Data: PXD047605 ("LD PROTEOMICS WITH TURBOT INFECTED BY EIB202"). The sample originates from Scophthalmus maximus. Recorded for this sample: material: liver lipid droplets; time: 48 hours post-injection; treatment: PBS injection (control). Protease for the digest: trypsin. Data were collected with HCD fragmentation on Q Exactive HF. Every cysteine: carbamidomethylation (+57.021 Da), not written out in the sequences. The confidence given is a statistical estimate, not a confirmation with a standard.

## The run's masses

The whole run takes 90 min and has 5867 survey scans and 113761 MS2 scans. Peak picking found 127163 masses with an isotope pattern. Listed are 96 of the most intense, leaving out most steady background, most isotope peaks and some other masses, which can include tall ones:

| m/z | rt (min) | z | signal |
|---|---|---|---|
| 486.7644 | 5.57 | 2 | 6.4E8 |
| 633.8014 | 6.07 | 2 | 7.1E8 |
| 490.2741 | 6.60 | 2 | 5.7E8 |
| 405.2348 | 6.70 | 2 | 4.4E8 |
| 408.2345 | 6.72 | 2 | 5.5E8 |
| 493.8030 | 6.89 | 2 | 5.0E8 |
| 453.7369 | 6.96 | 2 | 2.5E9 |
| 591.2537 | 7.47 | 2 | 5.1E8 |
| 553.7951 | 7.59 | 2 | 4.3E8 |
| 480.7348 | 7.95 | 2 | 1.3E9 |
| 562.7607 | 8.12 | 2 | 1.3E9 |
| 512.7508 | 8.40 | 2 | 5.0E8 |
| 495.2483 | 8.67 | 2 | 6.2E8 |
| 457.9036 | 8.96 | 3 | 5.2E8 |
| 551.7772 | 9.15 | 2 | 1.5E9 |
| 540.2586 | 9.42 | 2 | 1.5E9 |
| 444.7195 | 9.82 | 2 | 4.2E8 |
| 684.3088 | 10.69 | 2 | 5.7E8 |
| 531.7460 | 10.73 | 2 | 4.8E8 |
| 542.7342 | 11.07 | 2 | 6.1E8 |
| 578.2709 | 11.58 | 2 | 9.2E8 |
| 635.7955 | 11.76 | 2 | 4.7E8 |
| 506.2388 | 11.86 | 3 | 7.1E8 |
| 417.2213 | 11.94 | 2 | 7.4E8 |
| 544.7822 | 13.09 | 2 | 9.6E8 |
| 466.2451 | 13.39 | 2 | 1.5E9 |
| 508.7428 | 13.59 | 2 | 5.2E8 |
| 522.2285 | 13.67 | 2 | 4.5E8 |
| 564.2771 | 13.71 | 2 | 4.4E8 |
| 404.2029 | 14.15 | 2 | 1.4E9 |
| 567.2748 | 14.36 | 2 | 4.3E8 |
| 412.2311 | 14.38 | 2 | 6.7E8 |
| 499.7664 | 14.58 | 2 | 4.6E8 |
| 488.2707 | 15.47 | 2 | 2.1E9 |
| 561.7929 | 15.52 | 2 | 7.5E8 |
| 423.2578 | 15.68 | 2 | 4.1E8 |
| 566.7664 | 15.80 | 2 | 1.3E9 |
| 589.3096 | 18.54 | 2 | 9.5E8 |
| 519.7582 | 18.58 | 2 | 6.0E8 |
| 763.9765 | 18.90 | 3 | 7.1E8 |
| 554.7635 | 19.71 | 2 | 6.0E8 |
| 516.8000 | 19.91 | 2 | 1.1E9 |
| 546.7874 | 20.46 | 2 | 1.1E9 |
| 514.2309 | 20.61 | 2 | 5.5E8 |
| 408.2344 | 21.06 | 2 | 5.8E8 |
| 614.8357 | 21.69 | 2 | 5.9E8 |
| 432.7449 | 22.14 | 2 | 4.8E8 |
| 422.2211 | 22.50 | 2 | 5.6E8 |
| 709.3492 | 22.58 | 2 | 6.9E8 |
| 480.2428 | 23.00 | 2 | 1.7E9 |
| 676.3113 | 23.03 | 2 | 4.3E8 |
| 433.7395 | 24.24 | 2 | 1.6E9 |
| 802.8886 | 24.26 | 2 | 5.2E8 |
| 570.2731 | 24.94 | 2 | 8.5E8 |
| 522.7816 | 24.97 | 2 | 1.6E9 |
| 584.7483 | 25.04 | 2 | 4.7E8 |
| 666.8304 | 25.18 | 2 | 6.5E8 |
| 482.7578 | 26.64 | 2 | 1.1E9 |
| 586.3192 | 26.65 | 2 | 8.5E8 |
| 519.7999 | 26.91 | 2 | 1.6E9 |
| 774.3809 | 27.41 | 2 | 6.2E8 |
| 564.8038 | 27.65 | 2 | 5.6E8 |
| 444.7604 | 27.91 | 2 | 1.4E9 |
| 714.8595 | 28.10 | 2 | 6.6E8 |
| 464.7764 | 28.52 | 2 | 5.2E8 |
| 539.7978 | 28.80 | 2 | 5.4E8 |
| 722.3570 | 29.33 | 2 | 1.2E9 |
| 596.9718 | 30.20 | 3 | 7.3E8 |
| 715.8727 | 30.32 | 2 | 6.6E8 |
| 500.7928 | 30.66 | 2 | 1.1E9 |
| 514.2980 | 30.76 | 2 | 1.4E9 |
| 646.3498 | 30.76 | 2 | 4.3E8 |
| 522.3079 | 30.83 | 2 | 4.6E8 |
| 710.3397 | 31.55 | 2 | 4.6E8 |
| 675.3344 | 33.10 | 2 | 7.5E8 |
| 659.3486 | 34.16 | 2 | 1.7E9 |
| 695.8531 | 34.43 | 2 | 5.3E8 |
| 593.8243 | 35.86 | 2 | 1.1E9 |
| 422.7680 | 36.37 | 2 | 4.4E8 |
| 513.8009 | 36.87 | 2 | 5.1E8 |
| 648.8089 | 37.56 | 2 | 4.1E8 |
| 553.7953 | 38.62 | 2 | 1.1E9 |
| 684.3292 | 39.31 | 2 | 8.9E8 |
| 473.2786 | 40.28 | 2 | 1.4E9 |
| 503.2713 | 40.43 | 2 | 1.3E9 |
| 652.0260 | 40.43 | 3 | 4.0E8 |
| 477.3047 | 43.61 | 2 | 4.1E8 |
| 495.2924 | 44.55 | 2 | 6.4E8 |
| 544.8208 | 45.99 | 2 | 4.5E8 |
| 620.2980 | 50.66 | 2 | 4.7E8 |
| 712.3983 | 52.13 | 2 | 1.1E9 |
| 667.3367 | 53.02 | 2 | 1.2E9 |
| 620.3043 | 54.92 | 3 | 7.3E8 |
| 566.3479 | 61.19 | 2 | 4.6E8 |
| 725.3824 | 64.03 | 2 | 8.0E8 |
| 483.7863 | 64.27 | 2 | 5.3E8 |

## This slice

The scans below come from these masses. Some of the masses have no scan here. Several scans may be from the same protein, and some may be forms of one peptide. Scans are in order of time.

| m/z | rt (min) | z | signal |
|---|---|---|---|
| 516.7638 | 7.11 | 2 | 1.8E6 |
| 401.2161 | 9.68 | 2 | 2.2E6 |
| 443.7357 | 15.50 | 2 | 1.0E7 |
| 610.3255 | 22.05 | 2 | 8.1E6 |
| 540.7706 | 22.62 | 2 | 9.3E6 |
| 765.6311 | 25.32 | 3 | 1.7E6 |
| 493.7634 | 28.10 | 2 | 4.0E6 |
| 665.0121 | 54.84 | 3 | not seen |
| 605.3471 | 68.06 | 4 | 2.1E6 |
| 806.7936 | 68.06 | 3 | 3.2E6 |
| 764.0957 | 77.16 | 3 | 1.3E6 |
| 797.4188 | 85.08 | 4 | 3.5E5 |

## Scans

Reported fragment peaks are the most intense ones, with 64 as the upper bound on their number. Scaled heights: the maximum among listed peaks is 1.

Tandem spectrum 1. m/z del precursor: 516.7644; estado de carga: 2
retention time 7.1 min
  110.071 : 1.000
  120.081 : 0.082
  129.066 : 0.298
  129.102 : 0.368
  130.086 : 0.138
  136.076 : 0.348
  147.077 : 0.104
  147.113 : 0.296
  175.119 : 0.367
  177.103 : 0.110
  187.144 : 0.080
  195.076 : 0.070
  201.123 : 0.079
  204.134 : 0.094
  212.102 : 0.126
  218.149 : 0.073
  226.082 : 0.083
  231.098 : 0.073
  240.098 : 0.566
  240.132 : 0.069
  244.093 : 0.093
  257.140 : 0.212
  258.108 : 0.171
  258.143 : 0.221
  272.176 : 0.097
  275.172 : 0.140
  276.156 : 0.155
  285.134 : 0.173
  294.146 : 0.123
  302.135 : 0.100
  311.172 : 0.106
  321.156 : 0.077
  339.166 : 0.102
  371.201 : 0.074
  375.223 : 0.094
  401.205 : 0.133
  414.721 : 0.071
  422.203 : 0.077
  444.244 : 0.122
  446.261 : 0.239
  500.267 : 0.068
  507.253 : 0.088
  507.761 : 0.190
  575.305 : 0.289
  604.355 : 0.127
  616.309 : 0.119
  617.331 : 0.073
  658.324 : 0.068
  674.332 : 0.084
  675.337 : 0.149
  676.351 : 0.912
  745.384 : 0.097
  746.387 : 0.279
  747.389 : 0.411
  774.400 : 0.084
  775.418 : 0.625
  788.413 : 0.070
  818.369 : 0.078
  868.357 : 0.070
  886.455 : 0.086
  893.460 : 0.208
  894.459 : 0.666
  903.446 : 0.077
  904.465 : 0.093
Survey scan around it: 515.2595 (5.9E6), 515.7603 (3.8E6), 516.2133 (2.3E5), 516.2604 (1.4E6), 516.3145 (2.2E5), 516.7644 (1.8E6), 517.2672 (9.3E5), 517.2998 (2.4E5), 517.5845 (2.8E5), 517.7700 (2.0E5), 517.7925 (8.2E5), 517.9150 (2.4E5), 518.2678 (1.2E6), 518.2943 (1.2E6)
Candidate peptides:
- EQVTEAVEK, 99%
Peak labels:
| m/z | ion |
|---|---|
| 676.35 | y6 |
| 775.42 | y7 |
| 240.10 | b2-H2O |
| 129.10 | y1-H2O |
| 147.11 | y1 |
| 575.31 | y5 |
| 446.26 | y4 |
| 258.14 | y2-H2O |
| 507.76 | p-H2O++ |
| 258.11 | b2 |
| 276.16 | y2 |
| 130.09 | y1-NH3 |
| 401.21 | internal-VTEA |
| 339.17 | b3-H2O |
| 302.14 | internal-TEA |
| 375.22 | y3 |
| 886.46 | y8-NH3 |

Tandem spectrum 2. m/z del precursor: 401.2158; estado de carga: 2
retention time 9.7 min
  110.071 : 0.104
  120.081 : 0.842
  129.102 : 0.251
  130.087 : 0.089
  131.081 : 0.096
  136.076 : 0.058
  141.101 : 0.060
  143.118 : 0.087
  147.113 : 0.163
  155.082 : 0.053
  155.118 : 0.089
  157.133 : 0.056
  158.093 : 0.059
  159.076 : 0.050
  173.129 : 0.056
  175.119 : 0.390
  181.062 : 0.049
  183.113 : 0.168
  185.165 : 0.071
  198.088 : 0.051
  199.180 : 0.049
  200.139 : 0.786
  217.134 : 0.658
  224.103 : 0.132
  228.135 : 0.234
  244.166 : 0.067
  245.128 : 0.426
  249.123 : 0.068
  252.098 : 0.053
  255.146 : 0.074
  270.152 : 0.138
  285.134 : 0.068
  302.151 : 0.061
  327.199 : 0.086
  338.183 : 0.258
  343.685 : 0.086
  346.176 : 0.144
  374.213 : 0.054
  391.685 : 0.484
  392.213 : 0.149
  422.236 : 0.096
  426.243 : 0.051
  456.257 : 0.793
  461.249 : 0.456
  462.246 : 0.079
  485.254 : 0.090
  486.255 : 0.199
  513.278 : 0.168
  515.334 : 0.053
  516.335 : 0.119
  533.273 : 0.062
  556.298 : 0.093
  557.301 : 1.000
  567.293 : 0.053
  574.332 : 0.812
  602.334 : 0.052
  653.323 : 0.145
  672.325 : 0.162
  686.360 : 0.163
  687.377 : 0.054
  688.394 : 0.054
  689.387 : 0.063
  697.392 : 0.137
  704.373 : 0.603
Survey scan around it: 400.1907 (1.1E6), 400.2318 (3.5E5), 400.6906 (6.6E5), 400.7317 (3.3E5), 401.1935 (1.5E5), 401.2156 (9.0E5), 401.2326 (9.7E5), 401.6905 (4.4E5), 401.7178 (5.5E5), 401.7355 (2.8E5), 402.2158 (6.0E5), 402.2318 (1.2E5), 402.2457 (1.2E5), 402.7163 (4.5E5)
Candidate peptides: unknown

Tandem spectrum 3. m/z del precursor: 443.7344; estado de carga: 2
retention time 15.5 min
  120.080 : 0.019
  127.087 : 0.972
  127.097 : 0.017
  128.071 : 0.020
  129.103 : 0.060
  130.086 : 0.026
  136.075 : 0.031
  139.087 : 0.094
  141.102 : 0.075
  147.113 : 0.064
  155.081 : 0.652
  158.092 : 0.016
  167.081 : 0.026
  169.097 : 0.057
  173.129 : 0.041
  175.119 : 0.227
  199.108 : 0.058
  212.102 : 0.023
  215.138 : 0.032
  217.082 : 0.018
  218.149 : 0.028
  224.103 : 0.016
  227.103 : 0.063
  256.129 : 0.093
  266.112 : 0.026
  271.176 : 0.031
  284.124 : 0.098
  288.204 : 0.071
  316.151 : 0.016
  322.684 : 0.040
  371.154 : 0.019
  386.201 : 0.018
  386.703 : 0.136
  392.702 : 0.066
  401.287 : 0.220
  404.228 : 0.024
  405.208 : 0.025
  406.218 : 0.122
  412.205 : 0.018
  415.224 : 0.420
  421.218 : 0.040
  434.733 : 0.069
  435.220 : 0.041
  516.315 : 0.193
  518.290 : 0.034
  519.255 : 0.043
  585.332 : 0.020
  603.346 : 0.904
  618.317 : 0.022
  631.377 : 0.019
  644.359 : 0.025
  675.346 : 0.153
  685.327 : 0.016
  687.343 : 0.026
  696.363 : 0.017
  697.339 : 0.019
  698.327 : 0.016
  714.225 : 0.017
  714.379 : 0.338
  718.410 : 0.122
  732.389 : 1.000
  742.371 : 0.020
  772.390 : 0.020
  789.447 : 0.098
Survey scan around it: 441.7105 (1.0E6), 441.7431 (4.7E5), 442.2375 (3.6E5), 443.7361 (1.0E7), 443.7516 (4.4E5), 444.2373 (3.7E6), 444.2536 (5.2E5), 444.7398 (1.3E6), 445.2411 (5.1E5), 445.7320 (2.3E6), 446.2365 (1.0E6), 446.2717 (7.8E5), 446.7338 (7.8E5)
Candidate peptides:
- GPESDLIR, 99%
Peak labels:
| m/z | ion |
|---|---|
| 732.39 | y6 |
| 127.09 | a2 |
| 603.35 | y5 |
| 155.08 | b2 |
| 415.22 | y7++ |
| 714.38 | y6-H2O |
| 175.12 | y1 |
| 401.29 | y3 |
| 516.32 | y4 |
| 406.22 | y7-H2O++ |
| 284.12 | b3 |
| 256.13 | a3 |
| 288.20 | y2 |
| 434.73 | p-H2O++ |
| 227.10 | internal-PE |
| 199.11 | internal-PE-CO |
| 435.22 | p-NH3++ |
| 271.18 | y2-NH3 |
| 266.11 | b3-H2O |
| 585.33 | y5-H2O |
| 371.15 | b4 |
| 217.08 | internal-ES |
| 158.09 | y1-NH3 |
| 316.15 | internal-SDL |

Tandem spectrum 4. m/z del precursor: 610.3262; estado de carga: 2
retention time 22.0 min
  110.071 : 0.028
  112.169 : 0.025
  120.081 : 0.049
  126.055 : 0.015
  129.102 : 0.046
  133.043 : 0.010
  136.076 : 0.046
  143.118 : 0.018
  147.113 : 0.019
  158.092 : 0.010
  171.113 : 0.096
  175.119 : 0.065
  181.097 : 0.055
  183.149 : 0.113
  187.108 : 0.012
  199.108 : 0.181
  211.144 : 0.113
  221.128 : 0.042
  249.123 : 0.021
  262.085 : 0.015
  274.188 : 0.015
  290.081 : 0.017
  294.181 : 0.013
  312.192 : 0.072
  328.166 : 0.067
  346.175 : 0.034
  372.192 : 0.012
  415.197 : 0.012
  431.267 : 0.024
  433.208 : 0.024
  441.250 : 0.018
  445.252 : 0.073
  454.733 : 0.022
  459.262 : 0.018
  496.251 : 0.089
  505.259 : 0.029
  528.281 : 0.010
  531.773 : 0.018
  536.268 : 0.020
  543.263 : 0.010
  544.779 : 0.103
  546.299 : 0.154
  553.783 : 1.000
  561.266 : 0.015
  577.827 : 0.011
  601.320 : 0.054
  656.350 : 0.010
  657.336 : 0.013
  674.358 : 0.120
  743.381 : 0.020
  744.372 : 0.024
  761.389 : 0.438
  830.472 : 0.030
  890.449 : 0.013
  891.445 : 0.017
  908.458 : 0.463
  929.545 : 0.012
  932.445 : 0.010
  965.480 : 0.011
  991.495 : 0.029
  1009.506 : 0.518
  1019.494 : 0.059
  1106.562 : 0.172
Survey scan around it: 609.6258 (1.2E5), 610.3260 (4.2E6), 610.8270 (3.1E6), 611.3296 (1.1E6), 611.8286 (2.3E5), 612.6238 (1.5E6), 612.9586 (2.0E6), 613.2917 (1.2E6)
Candidate peptides:
- IPTFSQTGNVR, 99%
Peak labels:
| m/z | ion |
|---|---|
| 553.78 | y10++ |
| 1009.51 | y9 |
| 908.46 | y8 |
| 761.39 | y7 |
| 199.11 | internal-PT |
| 1106.56 | y10 |
| 546.30 | b5 |
| 674.36 | b6 |
| 211.14 | b2 |
| 183.15 | a2 |
| 544.78 | y10-H2O++ |
| 171.11 | internal-PT-CO |
| 496.25 | y9-H2O++ |
| 445.25 | y4 |
| 312.19 | b3 |
| 328.17 | internal-PTF-H2O |
| 175.12 | y1 |
| 181.10 | internal-PT-H2O |
| 601.32 | p-H2O++ |
| 120.08 | immonium F |
| 221.13 | internal-TF-CO |
| 346.18 | internal-PTF |
| 505.26 | y9++ |
| 991.50 | y9-H2O |
| 431.27 | a4 |
| 433.21 | internal-PTFS |
| 454.73 | y8++ |
| 249.12 | internal-TF |
| 743.38 | y7-H2O |
| 459.26 | b4 |
| 441.25 | b4-H2O |
| 561.27 | internal-PTFSQ |
| 274.19 | y2 |
| 294.18 | b3-H2O |
| 890.45 | y8-H2O |
| 372.19 | y7-H2O++ |
| 158.09 | y1-NH3 |
| 528.28 | b5-H2O |

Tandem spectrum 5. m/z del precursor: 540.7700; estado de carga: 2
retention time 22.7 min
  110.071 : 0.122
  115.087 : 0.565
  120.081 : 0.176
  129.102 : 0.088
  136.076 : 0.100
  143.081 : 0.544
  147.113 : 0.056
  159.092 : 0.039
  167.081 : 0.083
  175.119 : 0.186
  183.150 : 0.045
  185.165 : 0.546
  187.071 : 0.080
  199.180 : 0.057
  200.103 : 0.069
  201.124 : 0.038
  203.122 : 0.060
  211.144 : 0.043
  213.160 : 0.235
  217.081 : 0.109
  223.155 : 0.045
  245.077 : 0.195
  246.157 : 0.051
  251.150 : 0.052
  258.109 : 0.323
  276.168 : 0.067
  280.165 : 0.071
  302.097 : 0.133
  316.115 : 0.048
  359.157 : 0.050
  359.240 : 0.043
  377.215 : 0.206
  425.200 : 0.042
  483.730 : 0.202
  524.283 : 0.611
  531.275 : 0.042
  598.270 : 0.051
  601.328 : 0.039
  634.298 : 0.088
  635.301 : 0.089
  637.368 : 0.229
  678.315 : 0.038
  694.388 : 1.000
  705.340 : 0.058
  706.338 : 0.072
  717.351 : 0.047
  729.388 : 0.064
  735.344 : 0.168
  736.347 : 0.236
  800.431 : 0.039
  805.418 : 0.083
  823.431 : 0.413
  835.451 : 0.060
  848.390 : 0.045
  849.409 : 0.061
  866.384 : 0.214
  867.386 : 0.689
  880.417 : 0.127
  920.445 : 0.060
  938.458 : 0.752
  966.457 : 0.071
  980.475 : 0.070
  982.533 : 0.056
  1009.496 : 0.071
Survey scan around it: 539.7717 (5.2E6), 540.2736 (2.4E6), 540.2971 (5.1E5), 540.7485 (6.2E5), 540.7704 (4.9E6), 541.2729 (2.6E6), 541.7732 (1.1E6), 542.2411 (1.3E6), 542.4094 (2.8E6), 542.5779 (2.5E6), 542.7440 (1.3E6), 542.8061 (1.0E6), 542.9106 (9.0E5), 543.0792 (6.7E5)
Candidate peptides:
- AADEGLFTTR, 99%
Peak labels:
| m/z | ion |
|---|---|
| 694.39 | y6 |
| 938.46 | y8 |
| 524.28 | y4 |
| 115.09 | a2 |
| 143.08 | b2 |
| 823.43 | y7 |
| 258.11 | b3 |
| 637.37 | y5 |
| 377.22 | y3 |
| 245.08 | internal-DE |
| 175.12 | y1 |
| 120.08 | immonium F |
| 302.10 | internal-DEG |
| 217.08 | internal-DE-CO |
| 805.42 | y7-H2O |
| 187.07 | internal-AD |
| 1009.50 | y9 |
| 276.17 | y2 |
| 920.45 | y8-H2O |
| 316.12 | internal-ADE |
Probably co-isolated: VIMTCDLAR [z=2] - b2 213.16, y2 246.16, y3 359.24, y5 634.30, y6 735.34, y7 866.38

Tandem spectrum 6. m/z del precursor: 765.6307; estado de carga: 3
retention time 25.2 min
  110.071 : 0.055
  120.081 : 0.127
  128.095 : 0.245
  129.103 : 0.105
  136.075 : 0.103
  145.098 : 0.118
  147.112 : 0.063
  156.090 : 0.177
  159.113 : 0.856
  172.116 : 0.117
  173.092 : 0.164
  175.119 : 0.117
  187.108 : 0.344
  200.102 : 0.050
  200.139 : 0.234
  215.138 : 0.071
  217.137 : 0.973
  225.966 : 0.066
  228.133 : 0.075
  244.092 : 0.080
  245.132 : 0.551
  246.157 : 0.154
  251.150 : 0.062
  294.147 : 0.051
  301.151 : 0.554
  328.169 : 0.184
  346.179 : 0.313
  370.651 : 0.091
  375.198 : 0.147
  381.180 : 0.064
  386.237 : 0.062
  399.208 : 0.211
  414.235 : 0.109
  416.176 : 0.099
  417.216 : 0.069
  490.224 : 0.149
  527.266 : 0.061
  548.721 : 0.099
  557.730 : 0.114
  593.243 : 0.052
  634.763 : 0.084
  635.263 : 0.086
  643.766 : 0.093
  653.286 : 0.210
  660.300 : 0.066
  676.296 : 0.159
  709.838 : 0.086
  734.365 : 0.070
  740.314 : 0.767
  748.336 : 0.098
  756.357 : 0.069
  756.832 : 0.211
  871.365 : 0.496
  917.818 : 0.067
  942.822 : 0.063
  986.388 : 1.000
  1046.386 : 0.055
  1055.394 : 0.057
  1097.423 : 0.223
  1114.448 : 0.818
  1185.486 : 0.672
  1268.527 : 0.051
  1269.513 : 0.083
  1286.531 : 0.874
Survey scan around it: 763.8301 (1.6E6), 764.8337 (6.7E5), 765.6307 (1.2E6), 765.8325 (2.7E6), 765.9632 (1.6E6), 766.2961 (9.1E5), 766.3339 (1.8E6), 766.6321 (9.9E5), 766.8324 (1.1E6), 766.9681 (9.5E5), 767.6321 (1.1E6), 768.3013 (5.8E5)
Candidate peptides: unassigned
Part of the spectrum fits: MLTAQDMSYDEAR [z=2] - y1 175.12, b2 245.13, y2 246.16, b3 346.18, y3 375.20, b4 417.22, y4 490.22, y5 653.29, b6 660.30, y7 871.37, y8 986.39, y9 1114.45, y10 1185.49, y11 1286.53

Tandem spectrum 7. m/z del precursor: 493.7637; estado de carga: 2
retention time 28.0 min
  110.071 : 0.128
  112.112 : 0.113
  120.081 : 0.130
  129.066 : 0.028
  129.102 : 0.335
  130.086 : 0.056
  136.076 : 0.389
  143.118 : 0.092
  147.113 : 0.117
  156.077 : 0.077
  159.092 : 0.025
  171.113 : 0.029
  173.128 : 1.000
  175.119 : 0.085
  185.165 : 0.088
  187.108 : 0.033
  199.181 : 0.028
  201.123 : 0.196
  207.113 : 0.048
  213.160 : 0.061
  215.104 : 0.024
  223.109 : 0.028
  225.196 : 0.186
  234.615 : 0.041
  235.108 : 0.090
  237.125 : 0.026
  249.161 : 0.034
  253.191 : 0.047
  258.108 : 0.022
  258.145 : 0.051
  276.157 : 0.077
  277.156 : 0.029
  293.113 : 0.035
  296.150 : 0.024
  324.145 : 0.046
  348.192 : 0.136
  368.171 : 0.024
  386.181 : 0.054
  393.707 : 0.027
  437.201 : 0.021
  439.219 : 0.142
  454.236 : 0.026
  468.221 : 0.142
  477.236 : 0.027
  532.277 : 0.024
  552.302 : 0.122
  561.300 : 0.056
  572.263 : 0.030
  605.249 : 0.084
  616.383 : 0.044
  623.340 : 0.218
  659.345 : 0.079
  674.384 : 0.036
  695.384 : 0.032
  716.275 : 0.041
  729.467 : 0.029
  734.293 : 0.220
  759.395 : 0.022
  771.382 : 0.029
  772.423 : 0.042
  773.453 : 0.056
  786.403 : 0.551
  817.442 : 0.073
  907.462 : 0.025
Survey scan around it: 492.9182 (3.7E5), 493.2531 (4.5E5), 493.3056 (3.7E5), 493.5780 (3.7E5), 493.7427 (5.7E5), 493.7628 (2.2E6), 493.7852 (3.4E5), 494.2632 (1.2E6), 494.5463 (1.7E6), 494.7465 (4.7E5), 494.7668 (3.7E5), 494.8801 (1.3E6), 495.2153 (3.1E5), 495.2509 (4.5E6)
Candidate peptides:
- SLYALYEK, 99%
Peak labels:
| m/z | ion |
|---|---|
| 173.13 | a2 |
| 786.40 | y6 |
| 136.08 | immonium Y |
| 129.10 | y1-H2O |
| 623.34 | y5 |
| 201.12 | b2 |
| 439.22 | y3 |
| 348.19 | internal-LYA |
| 552.30 | y4 |
| 147.11 | y1 |
| 235.11 | internal-YA |
| 276.16 | y2 |
| 130.09 | y1-NH3 |
| 258.15 | y2-H2O |
| 207.11 | internal-YA-CO |
| 293.11 | internal-YE |
| 249.16 | internal-LY-CO |
| 277.16 | internal-LY |
| 477.24 | internal-ALYE |
| 393.71 | y6++ |

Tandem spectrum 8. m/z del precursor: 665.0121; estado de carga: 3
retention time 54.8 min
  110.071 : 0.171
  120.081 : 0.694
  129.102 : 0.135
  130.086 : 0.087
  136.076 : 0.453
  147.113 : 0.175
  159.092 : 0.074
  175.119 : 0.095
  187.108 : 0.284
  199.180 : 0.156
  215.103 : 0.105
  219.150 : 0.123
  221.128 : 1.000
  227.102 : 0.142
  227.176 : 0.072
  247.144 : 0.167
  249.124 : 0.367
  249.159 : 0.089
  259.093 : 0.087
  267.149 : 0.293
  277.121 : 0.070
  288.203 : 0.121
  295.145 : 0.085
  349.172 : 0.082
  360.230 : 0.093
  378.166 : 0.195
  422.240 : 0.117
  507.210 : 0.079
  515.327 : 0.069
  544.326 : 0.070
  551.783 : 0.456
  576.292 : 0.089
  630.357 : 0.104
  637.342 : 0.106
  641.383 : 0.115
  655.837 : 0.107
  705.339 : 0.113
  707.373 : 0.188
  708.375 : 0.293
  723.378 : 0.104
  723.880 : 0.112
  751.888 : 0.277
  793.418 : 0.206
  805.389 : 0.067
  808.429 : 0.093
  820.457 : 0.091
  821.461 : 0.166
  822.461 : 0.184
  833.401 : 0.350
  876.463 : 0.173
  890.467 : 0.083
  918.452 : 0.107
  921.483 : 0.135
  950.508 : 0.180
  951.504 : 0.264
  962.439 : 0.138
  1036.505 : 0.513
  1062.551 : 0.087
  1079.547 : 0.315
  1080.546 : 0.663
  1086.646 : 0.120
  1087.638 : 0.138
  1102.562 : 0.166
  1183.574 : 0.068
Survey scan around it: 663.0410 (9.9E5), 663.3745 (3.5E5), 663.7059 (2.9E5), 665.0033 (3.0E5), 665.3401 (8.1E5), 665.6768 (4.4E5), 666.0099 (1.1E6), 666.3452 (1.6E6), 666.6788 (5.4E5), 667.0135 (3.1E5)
Candidate peptides:
- DVYLGPVQDDHIPFLHK, 90%
Peak labels:
| m/z | ion |
|---|---|
| 120.08 | immonium F |
| 136.08 | immonium Y |
| 267.15 | y2-NH3 |
| 187.11 | a2 |
| 751.89 | y13++ |
| 378.17 | b3 |
| 147.11 | y1 |
| 110.07 | immonium H |
| 129.10 | y1-H2O |
| 641.38 | y5 |
| 723.88 | y12++ 13C |
| 215.10 | b2 |
| 723.38 | y12++ |
| 808.43 | y14++ |
| 130.09 | y1-NH3 |
| 544.33 | y4 |
Probably co-isolated: VFILGEGSDLEGAENLSDK [z=3] - b2 247.14, y3 349.17, b3 360.23, y6 705.34, y8 833.40, b9 918.45, y9 962.44

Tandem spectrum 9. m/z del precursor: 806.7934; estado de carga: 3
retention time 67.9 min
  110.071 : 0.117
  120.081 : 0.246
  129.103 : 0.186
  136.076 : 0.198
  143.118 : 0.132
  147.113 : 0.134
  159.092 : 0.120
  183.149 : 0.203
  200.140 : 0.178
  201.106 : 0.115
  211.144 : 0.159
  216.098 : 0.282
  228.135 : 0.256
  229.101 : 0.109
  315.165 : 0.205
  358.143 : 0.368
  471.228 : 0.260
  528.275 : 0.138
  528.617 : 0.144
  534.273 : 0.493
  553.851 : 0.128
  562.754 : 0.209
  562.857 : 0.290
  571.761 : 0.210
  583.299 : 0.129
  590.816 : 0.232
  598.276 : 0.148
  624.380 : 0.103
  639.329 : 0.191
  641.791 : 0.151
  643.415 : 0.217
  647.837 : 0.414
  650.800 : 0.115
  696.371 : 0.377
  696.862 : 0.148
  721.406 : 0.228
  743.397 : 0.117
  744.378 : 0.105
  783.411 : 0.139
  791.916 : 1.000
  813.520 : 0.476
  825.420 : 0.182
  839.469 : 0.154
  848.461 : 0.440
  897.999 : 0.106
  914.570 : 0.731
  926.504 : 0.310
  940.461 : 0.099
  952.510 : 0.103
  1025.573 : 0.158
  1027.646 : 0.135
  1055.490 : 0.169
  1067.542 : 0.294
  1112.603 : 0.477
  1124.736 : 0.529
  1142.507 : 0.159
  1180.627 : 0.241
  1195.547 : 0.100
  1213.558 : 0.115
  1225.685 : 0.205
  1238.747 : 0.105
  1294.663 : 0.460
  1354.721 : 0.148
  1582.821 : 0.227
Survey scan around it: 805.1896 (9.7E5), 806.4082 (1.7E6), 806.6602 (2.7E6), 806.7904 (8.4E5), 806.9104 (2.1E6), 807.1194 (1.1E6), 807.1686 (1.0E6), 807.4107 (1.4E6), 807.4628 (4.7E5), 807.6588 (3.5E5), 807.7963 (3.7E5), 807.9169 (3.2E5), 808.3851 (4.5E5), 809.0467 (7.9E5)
Candidate peptides:
- KELHETTIDINPLTGIILQAAK, 90%
Peak labels:
| m/z | ion |
|---|---|
| 914.57 | y9 |
| 534.27 | b9++ |
| 813.52 | y8 |
| 1294.66 | b11 |
| 647.84 | b11++ |
| 696.37 | b12++ |
| 1067.54 | b9 |
| 562.86 | y11++ |
| 1180.63 | b10 |
| 590.82 | b10++ |
| 643.42 | y6 |
| 639.33 | b11-NH3++ |
| 129.10 | y1-H2O |
| 200.14 | y2-H2O |
| 1027.65 | y10 |
| 147.11 | y1 |
| 553.85 | y11-H2O++ |
| 110.07 | immonium H |
| 1238.75 | y12 |
| 952.51 | b8 |
Probably co-isolated: NLAHFLEDDSASQVLPMEISVSNTHINLK [z=4] - b2 228.14, b5 583.30, y5 624.38, y8 926.50, b8 940.46, y9 1025.57, y10 1112.60, b10 1142.51, b11 1213.56, y11 1225.69, y14 1582.82

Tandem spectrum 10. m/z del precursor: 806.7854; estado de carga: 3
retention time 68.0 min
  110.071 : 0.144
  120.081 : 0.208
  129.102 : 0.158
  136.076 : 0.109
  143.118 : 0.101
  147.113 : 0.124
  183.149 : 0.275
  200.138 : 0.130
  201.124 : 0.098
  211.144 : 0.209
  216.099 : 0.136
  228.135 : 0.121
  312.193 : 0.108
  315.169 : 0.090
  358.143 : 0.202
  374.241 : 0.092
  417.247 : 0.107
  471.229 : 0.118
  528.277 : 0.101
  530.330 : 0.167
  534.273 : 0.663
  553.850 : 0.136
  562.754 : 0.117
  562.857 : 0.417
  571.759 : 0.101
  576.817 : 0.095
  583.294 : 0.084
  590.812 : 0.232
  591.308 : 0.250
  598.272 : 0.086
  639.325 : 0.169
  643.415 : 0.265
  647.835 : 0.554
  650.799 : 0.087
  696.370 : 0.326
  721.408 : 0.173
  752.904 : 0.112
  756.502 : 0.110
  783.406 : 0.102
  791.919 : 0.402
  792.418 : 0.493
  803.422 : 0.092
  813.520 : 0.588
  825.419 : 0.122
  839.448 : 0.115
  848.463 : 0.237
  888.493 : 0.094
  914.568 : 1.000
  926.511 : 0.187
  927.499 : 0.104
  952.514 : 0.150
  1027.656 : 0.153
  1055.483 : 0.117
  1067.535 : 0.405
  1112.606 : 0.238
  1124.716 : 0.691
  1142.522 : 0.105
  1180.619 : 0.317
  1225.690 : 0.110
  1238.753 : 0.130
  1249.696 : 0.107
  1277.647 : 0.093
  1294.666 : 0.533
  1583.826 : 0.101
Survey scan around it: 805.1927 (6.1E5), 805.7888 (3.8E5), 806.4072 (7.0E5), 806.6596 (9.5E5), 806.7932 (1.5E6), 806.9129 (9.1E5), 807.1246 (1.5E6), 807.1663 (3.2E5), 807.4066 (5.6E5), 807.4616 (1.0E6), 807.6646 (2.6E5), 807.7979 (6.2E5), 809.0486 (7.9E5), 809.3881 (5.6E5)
Same precursor as scan 9 and at about the same time. Shared peaks include scan 9's b12++, y1, y6, y8, y9, y10, y11++ and y12.
Candidate peptides:
- KELHETTIDINPLTGIILQAAK, 90%
Peak labels:
| m/z | ion |
|---|---|
| 914.57 | y9 |
| 1124.72 | y11 |
| 534.27 | b9++ |
| 813.52 | y8 |
| 647.84 | b11++ |
| 1294.67 | b11 |
| 562.86 | y11++ |
| 1067.54 | b9 |
| 696.37 | b12++ |
| 1180.62 | b10 |
| 183.15 | internal-PL-CO |
| 643.42 | y6 |
| 590.81 | b10++ |
| 211.14 | internal-PL |
| 639.33 | b11-NH3++ |
| 530.33 | y5 |
| 129.10 | y1-H2O |
| 1027.66 | y10 |
| 952.51 | b8 |
| 110.07 | immonium H |
| 553.85 | y11-H2O++ |
| 200.14 | y2-H2O |
| 1238.75 | y12 |
| 147.11 | y1 |
| 752.90 | b13++ |
| 756.50 | y7 |
| 312.19 | internal-PLT |
| 417.25 | y4 |
| 201.12 | y2-NH3 |
| 888.49 | b16++ |
| 1277.65 | b11-NH3 |
| 803.42 | b14++ |
Probably co-isolated: NLAHFLEDDSASQVLPMEISVSNTHINLK [z=4] - b2 228.14, y3 374.24, y8 926.51, b9 1055.48, y10 1112.61, y11 1225.69

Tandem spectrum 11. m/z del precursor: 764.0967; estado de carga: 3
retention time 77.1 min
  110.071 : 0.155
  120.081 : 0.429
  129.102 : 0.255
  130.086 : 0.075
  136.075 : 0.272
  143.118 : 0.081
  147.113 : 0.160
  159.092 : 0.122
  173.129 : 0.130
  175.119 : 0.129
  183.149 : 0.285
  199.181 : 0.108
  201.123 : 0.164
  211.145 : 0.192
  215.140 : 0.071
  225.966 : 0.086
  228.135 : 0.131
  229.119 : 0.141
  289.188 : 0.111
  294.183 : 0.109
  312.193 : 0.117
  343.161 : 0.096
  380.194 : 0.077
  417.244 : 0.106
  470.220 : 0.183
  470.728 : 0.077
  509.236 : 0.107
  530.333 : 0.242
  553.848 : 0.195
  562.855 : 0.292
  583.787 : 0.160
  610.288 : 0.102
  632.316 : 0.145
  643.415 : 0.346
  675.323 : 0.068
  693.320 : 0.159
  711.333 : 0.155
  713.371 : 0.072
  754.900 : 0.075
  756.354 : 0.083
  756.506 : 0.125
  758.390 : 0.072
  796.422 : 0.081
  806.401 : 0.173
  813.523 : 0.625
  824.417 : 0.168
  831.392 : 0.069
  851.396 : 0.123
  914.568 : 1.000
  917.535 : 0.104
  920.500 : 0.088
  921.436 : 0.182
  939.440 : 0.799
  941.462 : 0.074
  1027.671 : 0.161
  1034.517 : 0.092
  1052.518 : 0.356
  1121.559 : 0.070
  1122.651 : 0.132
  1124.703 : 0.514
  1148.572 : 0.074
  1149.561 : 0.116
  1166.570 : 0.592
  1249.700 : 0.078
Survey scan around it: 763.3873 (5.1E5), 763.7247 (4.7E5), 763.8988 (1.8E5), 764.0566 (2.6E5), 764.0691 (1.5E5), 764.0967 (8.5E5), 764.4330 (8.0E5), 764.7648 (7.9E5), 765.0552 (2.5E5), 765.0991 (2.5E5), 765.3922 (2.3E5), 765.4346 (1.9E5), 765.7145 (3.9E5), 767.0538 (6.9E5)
Compared with scan 10, this peptide measures about 128.07 Da lighter. Recurring here: scan 10's y4, y5, y6, y7, y8, y9, y11 and y11++.
Candidate peptides:
- ELHETTIDINPLTGIILQAAK, 99%
Peak labels:
| m/z | ion |
|---|---|
| 914.57 | y9 |
| 939.44 | b8 |
| 813.52 | y8 |
| 1166.57 | b10 |
| 1124.70 | y11 |
| 1052.52 | b9 |
| 643.42 | y6 |
| 562.86 | y11++ |
| 183.15 | internal-PL-CO |
| 129.10 | y1-H2O |
| 530.33 | y5 |
| 553.85 | y11-H2O++ |
| 211.15 | internal-PL |
| 470.22 | b8++ |
| 921.44 | b8-H2O |
| 806.40 | b7-H2O |
| 824.42 | b7 |
| 201.12 | y2-NH3 |
| 147.11 | y1 |
| 583.79 | b10++ |
| 693.32 | b6-H2O |
| 711.33 | b6 |
| 110.07 | immonium H |
| 632.32 | b11++ |
| 229.12 | internal-ID |
| 228.14 | internal-IN |
| 756.51 | y7 |
| 312.19 | internal-PLT |
| 289.19 | y3 |
| 294.18 | internal-PLT-H2O |
| 509.24 | b4 |
| 417.24 | y4 |
| 610.29 | b5 |
| 343.16 | internal-DIN |
| 1034.52 | b9-H2O |
| 796.42 | a7 |
| 380.19 | b3 |
| 130.09 | y1-NH3 |
| 1148.57 | b10-H2O |
| 215.14 | a2 |

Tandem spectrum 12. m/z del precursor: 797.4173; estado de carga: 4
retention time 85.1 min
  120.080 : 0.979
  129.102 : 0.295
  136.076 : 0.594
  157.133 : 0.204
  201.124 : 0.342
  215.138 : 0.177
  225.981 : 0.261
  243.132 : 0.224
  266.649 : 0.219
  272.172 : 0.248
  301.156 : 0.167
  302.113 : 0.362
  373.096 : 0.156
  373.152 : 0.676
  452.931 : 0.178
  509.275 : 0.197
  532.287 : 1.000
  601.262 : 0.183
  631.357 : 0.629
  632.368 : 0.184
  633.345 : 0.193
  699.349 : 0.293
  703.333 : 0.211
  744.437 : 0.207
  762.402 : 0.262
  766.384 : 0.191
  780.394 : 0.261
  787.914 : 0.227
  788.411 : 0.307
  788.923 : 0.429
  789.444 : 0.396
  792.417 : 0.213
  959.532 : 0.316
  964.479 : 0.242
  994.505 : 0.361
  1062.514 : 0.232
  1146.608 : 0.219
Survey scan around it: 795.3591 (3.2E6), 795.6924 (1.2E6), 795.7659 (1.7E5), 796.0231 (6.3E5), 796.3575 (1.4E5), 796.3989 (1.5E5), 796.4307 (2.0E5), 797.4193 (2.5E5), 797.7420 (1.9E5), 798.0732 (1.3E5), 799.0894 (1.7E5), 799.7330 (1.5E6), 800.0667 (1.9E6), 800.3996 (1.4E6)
Candidate peptides: unassigned

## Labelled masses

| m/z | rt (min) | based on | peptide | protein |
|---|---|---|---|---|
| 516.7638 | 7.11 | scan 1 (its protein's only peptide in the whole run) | EQVTEAVEK | RING-type E3 ubiquitin transferase (A0A8D3D2T5) (rests on one peptide) |
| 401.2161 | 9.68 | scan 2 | not assigned | - |
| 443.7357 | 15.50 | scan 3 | GPESDLIR | Uncharacterized protein (A0A6A4SDV5) |
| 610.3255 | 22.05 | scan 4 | IPTFSQTGNVR | Uncharacterized protein (A0A6A4SDV5) |
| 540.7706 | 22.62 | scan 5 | AADEGLFTTR | Uncharacterized protein (A0A6A4SDV5) |
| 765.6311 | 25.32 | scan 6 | not assigned | - |
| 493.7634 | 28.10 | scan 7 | SLYALYEK | Uncharacterized protein (A0A6A4SDV5) |
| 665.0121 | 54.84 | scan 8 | DVYLGPVQDDHIPFLHK | qpctla |
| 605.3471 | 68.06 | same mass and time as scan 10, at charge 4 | KELHETTIDINPLTGIILQAAK | Uncharacterized protein (A0A6A4SDV5) |
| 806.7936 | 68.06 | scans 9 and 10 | KELHETTIDINPLTGIILQAAK | Uncharacterized protein (A0A6A4SDV5) |
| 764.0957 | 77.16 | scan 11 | ELHETTIDINPLTGIILQAAK | Uncharacterized protein (A0A6A4SDV5) |
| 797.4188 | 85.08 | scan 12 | not assigned | - |

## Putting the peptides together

- Scans 3, 4, 5, 7, 9, 10 and 11: 6 peptides of Uncharacterized protein (F2P81_015952, A0A6A4SDV5). These scans cover residues 113-120, 149-158, 263-270, 350-371 and 382-392 of its 532 residues.